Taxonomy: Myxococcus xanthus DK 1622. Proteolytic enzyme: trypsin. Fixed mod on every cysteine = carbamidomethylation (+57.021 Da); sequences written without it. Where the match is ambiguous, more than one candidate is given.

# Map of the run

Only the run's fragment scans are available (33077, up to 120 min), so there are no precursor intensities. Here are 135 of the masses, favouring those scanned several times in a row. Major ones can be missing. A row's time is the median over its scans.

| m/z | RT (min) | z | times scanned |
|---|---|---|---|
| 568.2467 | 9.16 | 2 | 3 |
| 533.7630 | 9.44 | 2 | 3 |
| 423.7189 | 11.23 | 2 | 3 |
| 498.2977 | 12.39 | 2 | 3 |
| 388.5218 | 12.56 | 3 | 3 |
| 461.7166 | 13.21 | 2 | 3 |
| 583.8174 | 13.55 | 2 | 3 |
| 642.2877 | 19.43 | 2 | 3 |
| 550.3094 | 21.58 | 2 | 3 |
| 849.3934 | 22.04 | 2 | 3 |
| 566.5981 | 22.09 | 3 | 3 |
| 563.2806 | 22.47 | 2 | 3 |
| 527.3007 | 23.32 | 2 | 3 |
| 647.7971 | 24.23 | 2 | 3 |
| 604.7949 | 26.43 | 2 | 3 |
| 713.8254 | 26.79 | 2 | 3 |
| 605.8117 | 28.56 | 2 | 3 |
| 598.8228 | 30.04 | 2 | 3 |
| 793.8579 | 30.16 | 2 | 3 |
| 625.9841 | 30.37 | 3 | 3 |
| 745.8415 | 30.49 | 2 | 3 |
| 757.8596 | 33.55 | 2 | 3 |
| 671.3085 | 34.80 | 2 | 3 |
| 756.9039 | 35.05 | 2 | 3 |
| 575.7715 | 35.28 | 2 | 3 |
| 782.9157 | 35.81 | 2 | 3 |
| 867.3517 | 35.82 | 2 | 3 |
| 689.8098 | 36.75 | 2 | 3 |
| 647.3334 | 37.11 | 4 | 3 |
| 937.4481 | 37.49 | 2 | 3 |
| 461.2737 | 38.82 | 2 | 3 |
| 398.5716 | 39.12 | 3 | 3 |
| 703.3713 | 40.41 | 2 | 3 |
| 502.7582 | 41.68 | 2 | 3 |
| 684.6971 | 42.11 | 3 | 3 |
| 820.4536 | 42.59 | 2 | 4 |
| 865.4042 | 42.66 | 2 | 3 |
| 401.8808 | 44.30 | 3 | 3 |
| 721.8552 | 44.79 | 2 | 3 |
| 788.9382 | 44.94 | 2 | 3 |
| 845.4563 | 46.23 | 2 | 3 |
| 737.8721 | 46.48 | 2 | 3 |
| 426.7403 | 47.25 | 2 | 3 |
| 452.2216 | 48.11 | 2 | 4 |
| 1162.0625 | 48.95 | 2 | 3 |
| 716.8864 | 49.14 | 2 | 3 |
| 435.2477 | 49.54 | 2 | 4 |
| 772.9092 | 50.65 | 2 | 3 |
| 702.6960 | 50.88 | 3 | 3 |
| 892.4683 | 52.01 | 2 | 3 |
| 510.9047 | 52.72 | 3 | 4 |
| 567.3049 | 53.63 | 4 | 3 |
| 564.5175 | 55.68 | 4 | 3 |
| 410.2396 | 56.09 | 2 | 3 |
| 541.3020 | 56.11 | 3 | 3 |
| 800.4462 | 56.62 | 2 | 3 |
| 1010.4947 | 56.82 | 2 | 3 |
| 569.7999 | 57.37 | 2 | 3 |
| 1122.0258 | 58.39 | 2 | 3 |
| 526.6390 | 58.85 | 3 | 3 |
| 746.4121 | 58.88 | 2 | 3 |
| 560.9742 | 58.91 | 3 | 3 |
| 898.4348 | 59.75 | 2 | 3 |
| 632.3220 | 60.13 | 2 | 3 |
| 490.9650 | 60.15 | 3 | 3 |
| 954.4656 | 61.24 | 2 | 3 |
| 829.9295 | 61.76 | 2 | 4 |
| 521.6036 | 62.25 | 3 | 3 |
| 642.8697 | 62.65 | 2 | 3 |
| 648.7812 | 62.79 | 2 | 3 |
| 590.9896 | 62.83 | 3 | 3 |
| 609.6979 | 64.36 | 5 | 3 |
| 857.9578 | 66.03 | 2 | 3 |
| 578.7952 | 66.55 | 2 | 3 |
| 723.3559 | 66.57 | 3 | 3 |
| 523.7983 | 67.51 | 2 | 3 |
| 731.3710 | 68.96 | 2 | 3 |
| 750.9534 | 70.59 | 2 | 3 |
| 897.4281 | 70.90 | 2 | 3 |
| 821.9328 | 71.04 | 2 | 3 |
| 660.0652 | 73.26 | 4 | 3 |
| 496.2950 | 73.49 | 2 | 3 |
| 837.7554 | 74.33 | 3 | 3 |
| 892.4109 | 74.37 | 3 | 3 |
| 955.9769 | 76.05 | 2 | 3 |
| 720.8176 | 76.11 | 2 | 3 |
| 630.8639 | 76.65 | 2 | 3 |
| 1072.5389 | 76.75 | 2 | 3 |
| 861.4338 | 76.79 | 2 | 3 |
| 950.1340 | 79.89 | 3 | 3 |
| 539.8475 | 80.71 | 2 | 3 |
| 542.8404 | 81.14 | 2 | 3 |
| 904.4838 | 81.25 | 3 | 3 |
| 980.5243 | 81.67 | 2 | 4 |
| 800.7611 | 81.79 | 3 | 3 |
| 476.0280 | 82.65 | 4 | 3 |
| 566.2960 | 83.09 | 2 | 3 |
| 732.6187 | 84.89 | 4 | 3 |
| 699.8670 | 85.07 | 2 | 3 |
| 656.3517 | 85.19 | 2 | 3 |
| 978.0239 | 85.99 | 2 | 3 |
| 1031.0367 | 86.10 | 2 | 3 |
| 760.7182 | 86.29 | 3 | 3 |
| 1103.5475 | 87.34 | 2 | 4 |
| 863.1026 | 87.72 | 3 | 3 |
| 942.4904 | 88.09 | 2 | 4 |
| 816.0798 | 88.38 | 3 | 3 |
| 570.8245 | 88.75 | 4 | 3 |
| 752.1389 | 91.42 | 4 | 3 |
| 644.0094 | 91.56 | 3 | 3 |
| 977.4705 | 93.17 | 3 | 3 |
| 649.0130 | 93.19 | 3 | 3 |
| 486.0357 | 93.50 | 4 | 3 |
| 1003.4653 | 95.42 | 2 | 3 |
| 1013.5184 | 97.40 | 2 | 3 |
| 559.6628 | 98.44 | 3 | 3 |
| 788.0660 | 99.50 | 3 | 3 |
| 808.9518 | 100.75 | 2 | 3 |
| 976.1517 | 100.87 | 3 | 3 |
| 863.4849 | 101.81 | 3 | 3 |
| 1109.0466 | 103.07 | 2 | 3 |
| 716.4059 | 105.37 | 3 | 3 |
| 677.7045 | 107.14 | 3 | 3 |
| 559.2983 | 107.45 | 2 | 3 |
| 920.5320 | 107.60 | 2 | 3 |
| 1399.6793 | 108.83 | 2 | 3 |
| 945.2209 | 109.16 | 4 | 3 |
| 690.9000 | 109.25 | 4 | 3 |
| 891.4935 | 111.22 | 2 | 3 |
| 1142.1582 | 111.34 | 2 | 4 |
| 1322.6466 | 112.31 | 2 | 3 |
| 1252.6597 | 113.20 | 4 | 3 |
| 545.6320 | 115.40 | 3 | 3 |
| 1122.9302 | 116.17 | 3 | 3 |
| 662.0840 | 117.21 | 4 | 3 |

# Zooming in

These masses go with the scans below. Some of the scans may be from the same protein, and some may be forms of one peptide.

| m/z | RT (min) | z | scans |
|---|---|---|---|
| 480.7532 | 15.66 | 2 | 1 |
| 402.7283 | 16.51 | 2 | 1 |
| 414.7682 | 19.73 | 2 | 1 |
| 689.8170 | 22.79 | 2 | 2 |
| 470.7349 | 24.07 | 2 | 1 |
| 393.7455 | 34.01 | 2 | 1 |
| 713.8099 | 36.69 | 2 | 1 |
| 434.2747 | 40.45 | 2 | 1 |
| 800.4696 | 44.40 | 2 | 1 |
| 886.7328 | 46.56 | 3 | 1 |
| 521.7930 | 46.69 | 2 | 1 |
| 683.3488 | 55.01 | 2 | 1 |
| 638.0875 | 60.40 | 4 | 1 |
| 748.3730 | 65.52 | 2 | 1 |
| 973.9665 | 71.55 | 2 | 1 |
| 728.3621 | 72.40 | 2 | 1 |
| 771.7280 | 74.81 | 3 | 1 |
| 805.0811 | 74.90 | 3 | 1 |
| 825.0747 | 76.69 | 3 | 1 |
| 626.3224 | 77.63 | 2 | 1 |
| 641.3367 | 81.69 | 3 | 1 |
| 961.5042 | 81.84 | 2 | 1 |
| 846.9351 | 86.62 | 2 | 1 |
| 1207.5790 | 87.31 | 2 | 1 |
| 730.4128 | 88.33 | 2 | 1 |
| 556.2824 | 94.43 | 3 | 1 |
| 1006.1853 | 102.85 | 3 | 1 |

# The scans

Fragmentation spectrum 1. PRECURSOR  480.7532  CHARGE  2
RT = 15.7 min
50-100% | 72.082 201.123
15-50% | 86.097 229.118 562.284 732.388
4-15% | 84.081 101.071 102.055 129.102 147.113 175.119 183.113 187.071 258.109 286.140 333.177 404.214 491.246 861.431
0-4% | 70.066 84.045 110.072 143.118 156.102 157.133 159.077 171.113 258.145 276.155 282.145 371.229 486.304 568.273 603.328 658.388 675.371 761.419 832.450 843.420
Top hit: VEGLASAGEK
Probability correct: 99%
From: Kinesin (MXAN_3009, Q1D805)
Assigned peaks:
immonium V	72.082
immonium E-H2O	84.045
immonium K-NH3	84.081
immonium L/I	86.097
immonium E	102.055
y1-H2O+	129.102
int(GL-CO)	143.118
y1+	147.113
int(AS)	159.077
int(GL)	171.113
int(EG)	187.071
a2+	201.123
b2+	229.118
int(AGE)	258.109
a3+	258.145
y2+	276.155
b3+	286.140
y3+	333.177
y4+	404.214
y5+	491.246
y6+	562.284
y7+	675.371
y8+	732.388
y9-H2O+	843.420
y9+	861.431

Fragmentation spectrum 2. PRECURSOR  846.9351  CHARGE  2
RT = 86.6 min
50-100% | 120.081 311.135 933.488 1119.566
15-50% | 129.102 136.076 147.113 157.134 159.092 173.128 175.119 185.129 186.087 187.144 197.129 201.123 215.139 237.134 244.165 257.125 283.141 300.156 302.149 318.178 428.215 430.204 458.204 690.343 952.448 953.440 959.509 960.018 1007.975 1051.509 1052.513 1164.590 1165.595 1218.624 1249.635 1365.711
Top hit: QGAAFVWGDISLETAK
Probability correct: 90%
From: Kinesin (MXAN_3009, Q1D805)
Assigned peaks:
immonium F	120.081
y1-H2O+	129.102
y1+	147.113
immonium W	159.092
b2+	186.087
y2-NH3+	201.123
b3+	257.125
b4-NH3+	311.135
int(AFV)	318.178
b5-NH3+	458.204
y9+	933.488
y10+	1119.566
y11+	1218.624
y12+	1365.711

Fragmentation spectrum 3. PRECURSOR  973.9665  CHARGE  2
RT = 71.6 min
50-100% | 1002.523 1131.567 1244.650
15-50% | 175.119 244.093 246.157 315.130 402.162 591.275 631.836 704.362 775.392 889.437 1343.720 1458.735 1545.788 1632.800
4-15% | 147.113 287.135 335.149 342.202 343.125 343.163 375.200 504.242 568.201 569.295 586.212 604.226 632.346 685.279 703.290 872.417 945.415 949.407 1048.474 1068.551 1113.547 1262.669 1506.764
Top hit: GADASSDVLELNALSEEAR
Probability correct: 99%
From: Kinesin (MXAN_3009, Q1D805)
Assigned peaks:
y1+	175.119
b3+	244.093
y2+	246.157
a4+	287.135
b4+	315.130
int(VLE)	342.202
y3+	375.200
b5+	402.162
y4+	504.242
b7-H2O+	586.212
y5+	591.275
b7+	604.226
b8-H2O+	685.279
b8+	703.290
y6+	704.362
y7+	775.392
y8-NH3+	872.417
y8+	889.437
b10+	945.415
y9+	1002.523
y10-H2O+	1113.547
y10+	1131.567
y11+	1244.650
y12+	1343.720
y13+	1458.735
y14+	1545.788
y15+	1632.800

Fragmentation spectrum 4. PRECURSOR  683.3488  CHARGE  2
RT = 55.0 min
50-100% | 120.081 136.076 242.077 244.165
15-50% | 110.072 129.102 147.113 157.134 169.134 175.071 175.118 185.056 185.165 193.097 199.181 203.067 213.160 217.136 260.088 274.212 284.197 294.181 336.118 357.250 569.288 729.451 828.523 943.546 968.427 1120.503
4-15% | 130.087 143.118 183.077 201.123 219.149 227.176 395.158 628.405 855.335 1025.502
Top hit: DSGYDVTATVLPK
Probability correct: 99%
From: Beta-lactamase (MXAN_2364, Q1D9T9)
Assigned peaks:
y1-H2O+	129.102
y1-NH3+	130.087
immonium Y	136.076
y1+	147.113
a2+	175.071
b2-H2O+	185.056
int(VL-CO)	185.165
int(VT)	201.123
b2+	203.067
int(VL)	213.160
b3-H2O+	242.077
y2+	244.165
b3+	260.088
int(GYD)	336.118
y3+	357.250
y6+	628.405
y7+	729.451
y8+	828.523
y9+	943.546

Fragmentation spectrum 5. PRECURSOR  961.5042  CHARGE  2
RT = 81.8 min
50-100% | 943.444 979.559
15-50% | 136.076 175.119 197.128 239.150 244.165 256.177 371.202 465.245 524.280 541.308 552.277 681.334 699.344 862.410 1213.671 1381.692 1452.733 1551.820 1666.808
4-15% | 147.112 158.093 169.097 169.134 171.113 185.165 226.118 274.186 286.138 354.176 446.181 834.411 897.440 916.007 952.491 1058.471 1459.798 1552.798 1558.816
Top hit: VRDVAPLLDAYFVQCR
Probability correct: 99%
From: Kinesin (MXAN_3009, Q1D805)
Assigned peaks:
immonium Y	136.076
y1-NH3+	158.093
int(AP)	169.097
int(VA)	171.113
y1+	175.119
b2-NH3+	239.150
b2+	256.177
int(DVA)	286.138
b3-NH3+	354.176
b3+	371.202
y3-NH3+	446.181
b5-NH3+	524.280
b5+	541.308
y7+	943.444
precursor-H2O++	952.491
b9+	979.559
y8+	1058.471
b11+	1213.671
y11+	1381.692
y12+	1452.733
b13+	1459.798
y13+	1551.820
y14+	1666.808

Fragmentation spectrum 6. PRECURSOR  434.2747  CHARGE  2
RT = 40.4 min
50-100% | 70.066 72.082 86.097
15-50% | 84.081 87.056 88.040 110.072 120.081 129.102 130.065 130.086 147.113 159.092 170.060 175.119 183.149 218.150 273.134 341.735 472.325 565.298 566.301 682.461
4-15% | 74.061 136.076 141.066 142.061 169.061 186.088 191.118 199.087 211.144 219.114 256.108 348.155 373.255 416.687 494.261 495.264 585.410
Top hit: ANPLVVVR
Probability correct: 99%
From: PBS lyase HEAT-like repeat protein (MXAN_1811, Q1DBB6)
Assigned peaks:
immonium P	70.066
immonium V	72.082
immonium L/I	86.097
immonium N	87.056
b2-NH3+	169.061
y1+	175.119
int(PL-CO)	183.149
b2+	186.088
int(PL)	211.144
y6++	341.735
y3+	373.255
y4+	472.325
y5+	585.410
y6+	682.461

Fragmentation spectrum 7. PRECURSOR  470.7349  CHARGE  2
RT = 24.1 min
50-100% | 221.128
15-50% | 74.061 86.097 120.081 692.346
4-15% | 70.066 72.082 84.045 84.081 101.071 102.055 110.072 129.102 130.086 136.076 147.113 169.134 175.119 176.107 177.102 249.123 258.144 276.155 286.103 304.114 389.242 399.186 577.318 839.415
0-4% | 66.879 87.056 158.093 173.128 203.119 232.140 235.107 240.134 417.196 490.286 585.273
Top hit: TFDSTLEK
Probability correct: 99%
From: Kinesin (MXAN_3009, Q1D805)
Assigned peaks:
a1+	74.061
immonium E-H2O	84.045
immonium K-NH3	84.081
immonium L/I	86.097
immonium E	102.055
immonium F	120.081
y1-H2O+	129.102
y1-NH3+	130.086
y1+	147.113
a2+	221.128
b2+	249.123
y2-H2O+	258.144
y2+	276.155
int(DST-H2O)	286.103
int(DST)	304.114
y3+	389.242
int(DSTL)	417.196
y4+	490.286
y5+	577.318
y6+	692.346
y7+	839.415

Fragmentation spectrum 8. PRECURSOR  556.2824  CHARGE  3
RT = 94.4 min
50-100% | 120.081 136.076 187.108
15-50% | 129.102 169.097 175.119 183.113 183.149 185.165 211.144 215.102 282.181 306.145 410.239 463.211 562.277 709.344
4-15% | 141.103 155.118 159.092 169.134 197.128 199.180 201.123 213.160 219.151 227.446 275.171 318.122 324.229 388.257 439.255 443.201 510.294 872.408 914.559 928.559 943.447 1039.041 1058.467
Relative to scan 5, the neutral mass is about 255.17 Da lighter. The peaks in common include scan 5's y1+, y7+ and y8+.
Top hit: DVAPLLDAYFVQCR
Probability correct: 99%
From: Kinesin (MXAN_3009, Q1D805)
Assigned peaks:
immonium F	120.081
immonium Y	136.076
int(AP-CO)	141.103
int(AP)	169.097
y1+	175.119
int(PL-CO)	183.149
a2+	187.108
int(PL)	211.144
b2+	215.102
int(APL)	282.181
y2-NH3+	318.122
int(PLL)	324.229
int(PLLD)	439.255
y3+	463.211
int(PLLDA)	510.294
y4+	562.277
y5+	709.344
y6+	872.408
y7+	943.447
y8+	1058.467

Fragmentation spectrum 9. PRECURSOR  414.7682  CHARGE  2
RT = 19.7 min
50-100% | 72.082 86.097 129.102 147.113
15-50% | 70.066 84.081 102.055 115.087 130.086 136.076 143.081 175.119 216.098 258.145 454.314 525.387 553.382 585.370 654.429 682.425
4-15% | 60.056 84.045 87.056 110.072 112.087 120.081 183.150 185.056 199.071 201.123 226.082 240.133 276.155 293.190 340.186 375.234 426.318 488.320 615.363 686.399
Top hit: RLALVEK
Probability correct: 90%
From: Kinesin (MXAN_3009, Q1D805)
Assigned peaks:
immonium V	72.082
immonium E-H2O	84.045
immonium K-NH3	84.081
immonium L/I	86.097
immonium E	102.055
immonium R-NH3	112.087
y1-H2O+	129.102
y1-NH3+	130.086
y1+	147.113
y2-H2O+	258.145
y2+	276.155
a4+	426.318
b4+	454.314
a5+	525.387
b5+	553.382
a6+	654.429
b6+	682.425

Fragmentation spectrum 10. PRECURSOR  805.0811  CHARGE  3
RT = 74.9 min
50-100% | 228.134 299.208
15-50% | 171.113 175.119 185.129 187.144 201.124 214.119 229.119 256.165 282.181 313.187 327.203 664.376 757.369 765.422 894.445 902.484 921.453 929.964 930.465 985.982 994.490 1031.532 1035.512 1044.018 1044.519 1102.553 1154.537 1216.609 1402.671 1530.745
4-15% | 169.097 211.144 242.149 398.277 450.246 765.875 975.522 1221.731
Top hit: LGGVVEAGSIQWNAEHTTLQFR
Probability correct: 99%
From: Cytochrome c-type biogenesis protein CcmE (ccmE, Q1D7C0)
Assigned peaks:
b2+	171.113
y1+	175.119
int(SI)	201.124
int(GGV)	214.119
b3+	228.134
int(VE)	229.119
int(IQ)	242.149
int(GVV)	256.165
a4+	299.208
int(GGVV)	313.187
b4+	327.203
y3+	450.246
y5+	664.376
y12-NH3++	757.369
y6+	765.422
y12++	765.875
y15++	894.445
y7+	902.484
y16-NH3++	921.453
y16++	929.964
y16++ isotope	930.465
y17++	994.490
y8+	1031.532
y18-NH3++	1035.512
y18++	1044.018
y18++ isotope	1044.519
y10+	1216.609
y12+	1530.745

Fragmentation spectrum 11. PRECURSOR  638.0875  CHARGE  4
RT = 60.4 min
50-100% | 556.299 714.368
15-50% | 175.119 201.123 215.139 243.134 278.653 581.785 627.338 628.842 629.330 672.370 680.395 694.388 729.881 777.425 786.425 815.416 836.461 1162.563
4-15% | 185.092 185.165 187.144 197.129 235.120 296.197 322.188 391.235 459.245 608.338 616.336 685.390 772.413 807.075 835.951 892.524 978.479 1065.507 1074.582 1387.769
Top hit: VTITHLLNHTSGIPSYTSAPHFR
Probability correct: 99%
From: Beta-lactamase (MXAN_2364, Q1D9T9)
Assigned peaks:
y1+	175.119
int(PS)	185.092
int(TI-CO)	187.144
int(TI-H2O)	197.129
b2+	201.123
int(TI)	215.139
int(PH)	235.120
y4++	278.653
b3-H2O+	296.197
y2+	322.188
y3+	459.245
y4+	556.299
y10++	581.785
y5+	627.338
b12-H2O++	628.842
b12-NH3++	629.330
b13++	694.388
y6+	714.368
b15-H2O++	777.425
b15++	786.425
y7+	815.416
b8+	892.524
y8+	978.479
y9+	1065.507
y10+	1162.563
b13+	1387.769

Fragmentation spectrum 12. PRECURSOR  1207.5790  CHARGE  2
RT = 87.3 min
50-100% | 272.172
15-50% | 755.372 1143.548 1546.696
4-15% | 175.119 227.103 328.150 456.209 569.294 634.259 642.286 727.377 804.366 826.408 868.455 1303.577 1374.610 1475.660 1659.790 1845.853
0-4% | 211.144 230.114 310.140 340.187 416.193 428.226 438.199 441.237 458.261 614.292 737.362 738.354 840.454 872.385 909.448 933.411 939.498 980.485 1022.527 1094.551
Top hit: IPETQWIATACPLEGLSCDPR
Probability correct: 99%
From: Kinesin (MXAN_3009, Q1D805)
Assigned peaks:
y1+	175.119
b2+	211.144
int(PE)	227.103
int(TQ)	230.114
y2+	272.172
int(PET-H2O)	310.140
int(PET)	328.150
b3+	340.187
int(TQW)	416.193
int(QWI)	428.226
b4+	441.237
int(PETQ)	456.209
b5+	569.294
y5+	634.259
int(PETQW)	642.286
a6+	727.377
b6-H2O+	737.362
b6-NH3+	738.354
b6+	755.372
y7+	804.366
b7+	868.455
y8+	933.411
b8+	939.498
b9-H2O+	1022.527
b10-NH3+	1094.551
y10+	1143.548
y11+	1303.577
y12+	1374.610
y13+	1475.660
y14+	1546.696
y15+	1659.790
y16+	1845.853

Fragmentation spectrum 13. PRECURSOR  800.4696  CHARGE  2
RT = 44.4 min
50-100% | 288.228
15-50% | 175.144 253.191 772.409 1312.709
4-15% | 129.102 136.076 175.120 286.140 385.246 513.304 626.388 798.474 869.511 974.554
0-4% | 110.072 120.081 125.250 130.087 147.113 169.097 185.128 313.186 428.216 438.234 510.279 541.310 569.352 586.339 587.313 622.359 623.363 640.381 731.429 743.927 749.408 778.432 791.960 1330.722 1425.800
Top hit: ISLAQVRESEKALR
Probability correct: 35%
From: Kinesin (MXAN_3009, Q1D805), if the peptide is right
Assigned peaks:
y1+	175.120
int(LAQ)	313.186
b4+	385.246
b5+	513.304
y13++	743.927
precursor-NH3++	791.960
b12+	1312.709
b13+	1425.800

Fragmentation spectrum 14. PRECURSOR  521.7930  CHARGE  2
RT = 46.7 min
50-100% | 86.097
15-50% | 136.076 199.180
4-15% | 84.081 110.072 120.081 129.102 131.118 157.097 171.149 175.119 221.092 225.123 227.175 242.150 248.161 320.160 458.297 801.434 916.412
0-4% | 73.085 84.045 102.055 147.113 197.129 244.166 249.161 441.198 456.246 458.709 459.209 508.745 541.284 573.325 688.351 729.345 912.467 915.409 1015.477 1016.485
Top hit: LQLDDPITK
Probability correct: 99%
From: Beta-lactamase (MXAN_2364, Q1D9T9)
Assigned peaks:
immonium Q-NH3	84.045
immonium K-NH3	84.081
immonium L/I	86.097
y1-H2O+	129.102
y1+	147.113
b2-NH3+	225.123
b2+	242.150
y2+	248.161
int(LDDP)	441.198
y8-H2O++	456.246
y4+	458.297
y5+	573.325
y6+	688.351
y7+	801.434
y8-NH3+	912.467

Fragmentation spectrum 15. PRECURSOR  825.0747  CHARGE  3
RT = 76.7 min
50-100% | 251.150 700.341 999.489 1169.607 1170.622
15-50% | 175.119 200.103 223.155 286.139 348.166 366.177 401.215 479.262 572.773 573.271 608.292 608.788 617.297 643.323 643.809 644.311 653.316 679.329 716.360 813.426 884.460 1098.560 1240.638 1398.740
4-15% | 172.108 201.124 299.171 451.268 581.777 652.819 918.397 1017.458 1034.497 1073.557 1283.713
Top hit: QAVDAPHSEVQAAAVDALGSYAFR
Probability correct: 99%
From: PBS lyase HEAT-like repeat protein (MXAN_1811, Q1DBB6)
Assigned peaks:
a2+	172.108
y1+	175.119
b2+	200.103
int(AVD)	286.139
b3+	299.171
b11-H2O++	572.773
b11-NH3++	573.271
b11++	581.777
b12-H2O++	608.292
b12-NH3++	608.788
b12++	617.297
y5+	643.323
b13-H2O++	643.809
b13-NH3++	644.311
b13++	652.819
b13++ isotope	653.316
b14-H2O++	679.329
y6+	700.341
y7+	813.426
y8+	884.460
b9-NH3+	918.397
y9+	999.489
b10-NH3+	1017.458
b10+	1034.497
y10+	1098.560
y11+	1169.607
y12+	1240.638

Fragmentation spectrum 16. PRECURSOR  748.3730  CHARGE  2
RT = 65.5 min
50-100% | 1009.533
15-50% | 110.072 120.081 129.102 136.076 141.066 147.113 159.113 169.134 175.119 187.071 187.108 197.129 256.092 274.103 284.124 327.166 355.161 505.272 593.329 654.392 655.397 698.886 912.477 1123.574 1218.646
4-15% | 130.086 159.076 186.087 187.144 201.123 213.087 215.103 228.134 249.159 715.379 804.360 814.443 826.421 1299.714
Top hit: ADSVNPYGVAEFVK
Probability correct: 99%
From: Beta-lactamase (MXAN_2364, Q1D9T9)
Assigned peaks:
immonium F	120.081
y1-H2O+	129.102
y1-NH3+	130.086
immonium Y	136.076
y1+	147.113
a2+	159.076
int(SV-CO)	159.113
b2+	187.071
int(SV)	187.108
int(GVA)	228.134
b3-H2O+	256.092
b3+	274.103
b4-H2O+	355.161
y9++	505.272
y5+	593.329
y8+	912.477
y9+	1009.533
y10+	1123.574

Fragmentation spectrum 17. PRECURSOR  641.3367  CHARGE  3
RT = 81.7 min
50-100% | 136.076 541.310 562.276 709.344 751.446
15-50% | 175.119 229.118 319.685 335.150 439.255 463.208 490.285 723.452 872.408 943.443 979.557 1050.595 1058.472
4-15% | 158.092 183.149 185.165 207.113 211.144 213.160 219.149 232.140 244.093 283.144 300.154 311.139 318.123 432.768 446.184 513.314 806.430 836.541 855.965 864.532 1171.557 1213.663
The same neutral mass as scan 5, in a different charge state and at about the same time. Shared peaks include that scan's b5+, b9+, b11+, y1+, y7+ and y8+.
Top hit: VRDVAPLLDAYFVQCR
Probability correct: 99%
From: Kinesin (MXAN_3009, Q1D805)
Assigned peaks:
immonium Y	136.076
y1-NH3+	158.092
y1+	175.119
int(PL-CO)	183.149
int(PL)	211.144
int(LD)	229.118
int(YF-CO)	283.144
int(LDA)	300.154
int(YF)	311.139
y2-NH3+	318.123
b6++	319.685
y2+	335.150
b8++	432.768
int(PLLD)	439.255
y3-NH3+	446.184
y3+	463.208
b9++	490.285
a5+	513.314
b5+	541.310
y4+	562.276
y5+	709.344
a7+	723.452
b7+	751.446
b8+	864.532
y6+	872.408
y7+	943.443
b9+	979.557
b10+	1050.595
y8+	1058.472
y9+	1171.557
b11+	1213.663

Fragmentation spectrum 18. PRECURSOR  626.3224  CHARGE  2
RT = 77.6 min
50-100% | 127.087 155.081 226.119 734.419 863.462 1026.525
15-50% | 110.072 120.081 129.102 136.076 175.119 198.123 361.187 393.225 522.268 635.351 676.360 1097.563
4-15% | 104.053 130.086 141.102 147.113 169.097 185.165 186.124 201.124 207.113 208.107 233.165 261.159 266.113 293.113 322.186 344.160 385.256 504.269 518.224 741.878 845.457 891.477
Top hit: GPAYEVLEAFR
Probability correct: 99%
From: Kinesin (MXAN_3009, Q1D805)
Assigned peaks:
immonium F	120.081
a2+	127.087
immonium Y	136.076
int(PA-CO)	141.102
b2+	155.081
int(PA)	169.097
y1+	175.119
a3+	198.123
b3-H2O+	208.107
b3+	226.119
int(YE)	293.113
y2+	322.186
y3+	393.225
b5+	518.224
y4+	522.268
y5+	635.351
y6+	734.419
y7-H2O+	845.457
y7+	863.462
y8+	1026.525
y9+	1097.563

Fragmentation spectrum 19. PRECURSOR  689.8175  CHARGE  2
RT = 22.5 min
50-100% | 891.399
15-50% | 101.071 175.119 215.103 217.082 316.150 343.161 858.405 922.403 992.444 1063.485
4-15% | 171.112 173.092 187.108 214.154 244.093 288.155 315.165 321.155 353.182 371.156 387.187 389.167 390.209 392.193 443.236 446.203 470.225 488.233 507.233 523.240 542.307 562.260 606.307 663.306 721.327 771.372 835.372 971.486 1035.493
Top hit: TDVATPMTGDSQR
Probability correct: 99%
From: Kinesin (MXAN_3009, Q1D805)
Assigned peaks:
immonium Q	101.071
int(VA)	171.112
int(AT)	173.092
y1+	175.119
int(DV-CO)	187.108
int(DV)	215.103
b2+	217.082
a3+	288.155
b3+	316.150
b4+	387.187
y7-NH3++	389.167
y3+	390.209
y8++	446.203
b5-H2O+	470.225
b5+	488.233
y10-H2O++	523.240
y5+	562.260
y6+	663.306
y8+	891.399
y9+	992.444
y10+	1063.485

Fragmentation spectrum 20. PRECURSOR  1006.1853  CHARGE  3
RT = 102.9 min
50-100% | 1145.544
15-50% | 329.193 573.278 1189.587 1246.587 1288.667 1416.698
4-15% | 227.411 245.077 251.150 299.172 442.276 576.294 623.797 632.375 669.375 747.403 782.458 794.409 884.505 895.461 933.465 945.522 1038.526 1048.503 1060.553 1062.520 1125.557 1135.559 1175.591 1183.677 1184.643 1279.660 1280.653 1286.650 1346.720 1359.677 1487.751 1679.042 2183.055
Top hit: IHYALALYDEVQALGLTPDADDTATIAR
Probability correct: 99%
From: Uncharacterized protein (MXAN_0120, Q1DG20)
Assigned peaks:
int(DE)	245.077
b2+	251.150
int(VQA)	299.172
y4-H2O+	442.276
y11++	573.278
y12++	623.797
y6+	632.375
b6+	669.375
y7+	747.403
b7+	782.458
y9+	933.465
b8+	945.522
y10+	1048.503
b9+	1060.553
b21++	1135.559
y11+	1145.544
b10+	1189.587
y12+	1246.587
b11+	1288.667
y13+	1359.677
b12+	1416.698
b13+	1487.751

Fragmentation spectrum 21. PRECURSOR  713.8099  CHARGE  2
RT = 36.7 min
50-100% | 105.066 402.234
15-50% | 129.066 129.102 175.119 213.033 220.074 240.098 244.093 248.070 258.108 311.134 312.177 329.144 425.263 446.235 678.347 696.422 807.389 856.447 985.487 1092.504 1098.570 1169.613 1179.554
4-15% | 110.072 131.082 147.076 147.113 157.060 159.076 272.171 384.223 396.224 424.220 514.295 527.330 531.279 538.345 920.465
Top hit: SCSGDLEFEPGTK
Probability correct: 99%
From: Beta-lactamase (MXAN_2364, Q1D9T9)
Assigned peaks:
y1-H2O+	129.102
y1+	147.113
a2+	220.074
b2+	248.070
y4-H2O+	384.223
y4+	402.234
y5+	531.279
y6+	678.347
y7+	807.389
y8+	920.465
y11+	1179.554
Probably co-isolated: EQALECSALIHR, charge 2, m/z 713.86; its peaks: y1+ 175.119, b2+ 258.108, y2+ 312.177, b3+ 329.144, y3+ 425.263, y4+ 538.345, y7+ 856.447, y8+ 985.487, y9+ 1098.570, y10+ 1169.613

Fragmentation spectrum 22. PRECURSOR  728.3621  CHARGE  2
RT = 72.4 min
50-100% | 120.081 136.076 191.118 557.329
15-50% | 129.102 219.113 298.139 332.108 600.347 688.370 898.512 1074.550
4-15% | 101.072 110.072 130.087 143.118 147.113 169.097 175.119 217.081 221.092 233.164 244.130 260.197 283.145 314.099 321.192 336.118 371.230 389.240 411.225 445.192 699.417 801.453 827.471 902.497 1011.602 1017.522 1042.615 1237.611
Top hit: AFYGDTLMPAELK
Probability correct: 99%
From: Beta-lactamase (MXAN_2364, Q1D9T9)
Assigned peaks:
immonium F	120.081
y1-H2O+	129.102
y1-NH3+	130.087
immonium Y	136.076
y1+	147.113
int(PA)	169.097
a2+	191.118
b2+	219.113
int(YG)	221.092
y2+	260.197
int(PAE)	298.139
int(YGD)	336.118
y3-H2O+	371.230
y3+	389.240
int(PAEL)	411.225
y5+	557.329
y6+	688.370
y7+	801.453
y8+	902.497
y9+	1017.522
y10+	1074.550
y11+	1237.611
Probably co-isolated: DTDLLAQVPGASLR, charge 2, m/z 728.39; its peaks: y1+ 175.119, b2+ 217.081, b3+ 332.108, b4+ 445.192, y6+ 600.347, y7+ 699.417, y8+ 827.471, y9+ 898.512

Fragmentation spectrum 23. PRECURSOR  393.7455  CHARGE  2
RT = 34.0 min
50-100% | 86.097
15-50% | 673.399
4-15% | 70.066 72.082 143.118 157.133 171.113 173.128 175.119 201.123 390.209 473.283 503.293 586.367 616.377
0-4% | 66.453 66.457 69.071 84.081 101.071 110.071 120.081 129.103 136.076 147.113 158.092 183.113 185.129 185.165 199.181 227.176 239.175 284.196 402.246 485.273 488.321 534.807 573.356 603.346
Top hit: ISLAQVR
Probability correct: 98%
From: Kinesin (MXAN_3009, Q1D805)
Assigned peaks:
immonium V	72.082
immonium L/I	86.097
immonium Q	101.071
int(LA-CO)	157.133
y1-NH3+	158.092
a2+	173.128
y1+	175.119
b2-H2O+	183.113
int(LA)	185.129
b2+	201.123
y3+	402.246
y4+	473.283
y5+	586.367
y6+	673.399

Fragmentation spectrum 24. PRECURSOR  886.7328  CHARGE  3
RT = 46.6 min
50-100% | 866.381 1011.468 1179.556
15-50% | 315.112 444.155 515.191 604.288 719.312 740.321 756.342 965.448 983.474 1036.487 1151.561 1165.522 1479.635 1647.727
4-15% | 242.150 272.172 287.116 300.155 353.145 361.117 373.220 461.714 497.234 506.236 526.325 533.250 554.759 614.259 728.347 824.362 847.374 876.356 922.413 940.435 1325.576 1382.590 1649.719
Top hit: RPPGTSCPSAPAPGCEAVFDACTPR
Probability correct: 99%
From: PBS lyase HEAT-like repeat protein (MXAN_1811, Q1DBB6)
Assigned peaks:
y2+	272.172
int(EAV)	300.155
int(PGC)	315.112
int(CEA)	361.117
y3+	373.220
int(PGCE)	444.155
b9-H2O++	461.714
b10-H2O++	497.234
b10++	506.236
int(PGCEA)	515.191
y4+	533.250
b11++	554.759
y5+	604.288
int(PGCEAV)	614.259
y6+	719.312
a7+	728.347
y13++	740.321
b7+	756.342
y15++	824.362
b17++	847.374
y7+	866.381
b9-H2O+	922.413
b9+	940.435
y8+	965.448
a10+	983.474
b10+	1011.468
y9+	1036.487
a12+	1151.561
y10+	1165.522
b12+	1179.556
y11+	1325.576
y12+	1382.590
y13+	1479.635
y15+	1647.727

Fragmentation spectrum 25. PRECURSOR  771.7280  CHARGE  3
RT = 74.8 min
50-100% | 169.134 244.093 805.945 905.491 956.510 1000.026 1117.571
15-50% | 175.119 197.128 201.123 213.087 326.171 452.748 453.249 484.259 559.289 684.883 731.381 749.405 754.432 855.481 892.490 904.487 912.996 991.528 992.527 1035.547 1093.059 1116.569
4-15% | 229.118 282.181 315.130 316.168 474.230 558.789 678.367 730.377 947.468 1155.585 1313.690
Relative to scan 3, the neutral mass is about 366.24 Da heavier. The peaks in common include that scan's b3+, b4+ and y1+.
Top hit: GADASSDVLELNALSEEARPLR
Probability correct: 90%
From: Kinesin (MXAN_3009, Q1D805)
Assigned peaks:
y1+	175.119
int(LS)	201.123
b3+	244.093
b4+	315.130
y12++	684.883
y13++	749.405
y14++	805.945
y15++	855.481
y16-NH3++	904.487
y16++	912.996
y17++	956.510
y18++	1000.026
y19++	1035.547
y20++	1093.059

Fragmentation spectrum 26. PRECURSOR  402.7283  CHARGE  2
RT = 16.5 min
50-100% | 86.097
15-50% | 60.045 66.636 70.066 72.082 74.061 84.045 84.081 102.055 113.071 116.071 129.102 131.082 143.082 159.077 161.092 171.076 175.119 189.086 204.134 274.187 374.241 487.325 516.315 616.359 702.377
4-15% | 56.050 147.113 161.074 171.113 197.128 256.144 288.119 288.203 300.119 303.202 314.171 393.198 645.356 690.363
Top hit: STELAVGK
Probability correct: 99%
From: Kinesin (MXAN_3009, Q1D805)
Assigned peaks:
a1+	60.045
immonium V	72.082
immonium T	74.061
immonium E-H2O	84.045
immonium K-NH3	84.081
immonium L/I	86.097
immonium E	102.055
y1-H2O+	129.102
y1+	147.113
a2+	161.092
b2-H2O+	171.076
b2+	189.086
y2+	204.134
b3-H2O+	300.119
y3+	303.202
int(ELA)	314.171
y4+	374.241
y5+	487.325
y6+	616.359

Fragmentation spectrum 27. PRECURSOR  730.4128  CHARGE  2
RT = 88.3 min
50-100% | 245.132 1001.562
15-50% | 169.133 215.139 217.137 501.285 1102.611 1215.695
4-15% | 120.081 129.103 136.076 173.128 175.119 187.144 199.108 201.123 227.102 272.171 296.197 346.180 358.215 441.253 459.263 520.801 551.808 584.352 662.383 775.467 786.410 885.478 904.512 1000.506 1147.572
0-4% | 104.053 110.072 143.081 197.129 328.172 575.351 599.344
Top hit: LMLTPELSSLVTR
Probability correct: 99%
From: Kinesin (MXAN_3009, Q1D805)
Assigned peaks:
immonium M	104.053
int(LS-CO)	173.128
y1+	175.119
int(LT-CO)	187.144
int(LT-H2O)	197.129
int(TP)	199.108
int(LS)	201.123
int(LT)	215.139
a2+	217.137
int(PE)	227.102
b2+	245.132
int(MLT)	346.180
b3+	358.215
b4-H2O+	441.253
b4+	459.263
y9++	501.285
y10++	551.808
y5+	575.351
y11-H2O++	599.344
y6+	662.383
y7+	775.467
b8+	885.478
y8+	904.512
y9+	1001.562
y10+	1102.611
y11+	1215.695

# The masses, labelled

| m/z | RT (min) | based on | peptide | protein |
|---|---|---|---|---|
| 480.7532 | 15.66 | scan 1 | VEGLASAGEK | Kinesin (Q1D805) |
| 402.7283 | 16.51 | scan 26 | STELAVGK | Kinesin (Q1D805) |
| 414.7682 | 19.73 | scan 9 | RLALVEK | Kinesin (Q1D805) |
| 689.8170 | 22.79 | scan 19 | TDVATPMTGDSQR | Kinesin (Q1D805) |
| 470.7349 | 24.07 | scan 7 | TFDSTLEK | Kinesin (Q1D805) |
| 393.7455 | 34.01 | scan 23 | ISLAQVR | Kinesin (Q1D805) |
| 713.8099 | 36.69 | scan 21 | SCSGDLEFEPGTK | Beta-lactamase (Q1D9T9) |
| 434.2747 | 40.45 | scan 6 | ANPLVVVR | PBS lyase HEAT-like repeat protein (Q1DBB6) |
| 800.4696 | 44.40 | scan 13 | ISLAQVRESEKALR (only a guess) | Kinesin (Q1D805), if the peptide is right |
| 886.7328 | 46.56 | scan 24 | RPPGTSCPSAPAPGCEAVFDACTPR | PBS lyase HEAT-like repeat protein (Q1DBB6) |
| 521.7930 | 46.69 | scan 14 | LQLDDPITK | Beta-lactamase (Q1D9T9) |
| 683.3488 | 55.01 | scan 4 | DSGYDVTATVLPK | Beta-lactamase (Q1D9T9) |
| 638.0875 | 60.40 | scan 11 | VTITHLLNHTSGIPSYTSAPHFR | Beta-lactamase (Q1D9T9) |
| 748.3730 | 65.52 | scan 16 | ADSVNPYGVAEFVK | Beta-lactamase (Q1D9T9) |
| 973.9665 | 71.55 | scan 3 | GADASSDVLELNALSEEAR | Kinesin (Q1D805) |
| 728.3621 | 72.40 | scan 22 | AFYGDTLMPAELK | Beta-lactamase (Q1D9T9) |
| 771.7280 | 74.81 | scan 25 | GADASSDVLELNALSEEARPLR | Kinesin (Q1D805) |
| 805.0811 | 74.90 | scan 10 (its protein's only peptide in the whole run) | LGGVVEAGSIQWNAEHTTLQFR | ccmE (rests on one peptide) |
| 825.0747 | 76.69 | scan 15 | QAVDAPHSEVQAAAVDALGSYAFR | PBS lyase HEAT-like repeat protein (Q1DBB6) |
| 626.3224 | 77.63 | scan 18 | GPAYEVLEAFR | Kinesin (Q1D805) |
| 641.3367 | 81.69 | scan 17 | VRDVAPLLDAYFVQCR | Kinesin (Q1D805) |
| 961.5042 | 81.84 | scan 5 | VRDVAPLLDAYFVQCR | Kinesin (Q1D805) |
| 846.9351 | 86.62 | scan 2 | QGAAFVWGDISLETAK | Kinesin (Q1D805) |
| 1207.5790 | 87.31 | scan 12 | IPETQWIATACPLEGLSCDPR | Kinesin (Q1D805) |
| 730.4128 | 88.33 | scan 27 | LMLTPELSSLVTR | Kinesin (Q1D805) |
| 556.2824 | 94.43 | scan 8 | DVAPLLDAYFVQCR | Kinesin (Q1D805) |
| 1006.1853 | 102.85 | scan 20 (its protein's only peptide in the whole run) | IHYALALYDEVQALGLTPDADDTATIAR | Uncharacterized protein (Q1DG20) (rests on one peptide) |

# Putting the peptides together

- Scans 1, 2, 3, 5, 7, 8, 9, 12, 17, 18, 19, 23, 25, 26 and 27: 14 peptides of Kinesin (MXAN_3009, Q1D805). These scans cover residues 36-56, 90-111, 129-135, 206-221, 223-238, 293-316, 410-416, 474-481, 526-543 and 652-664 of its 760 residues. Scan 13 may belong here too.
- Scans 4, 11, 14, 16, 21 and 22: 6 peptides of Beta-lactamase (MXAN_2364, Q1D9T9). These scans cover residues 85-93, 106-142, 144-156, 195-207 and 249-261 of its 469 residues.
- Scans 6, 15 and 24: 3 peptides of PBS lyase HEAT-like repeat protein (MXAN_1811, Q1DBB6). These scans cover residues 202-226, 345-368 and 498-505 of its 602 residues.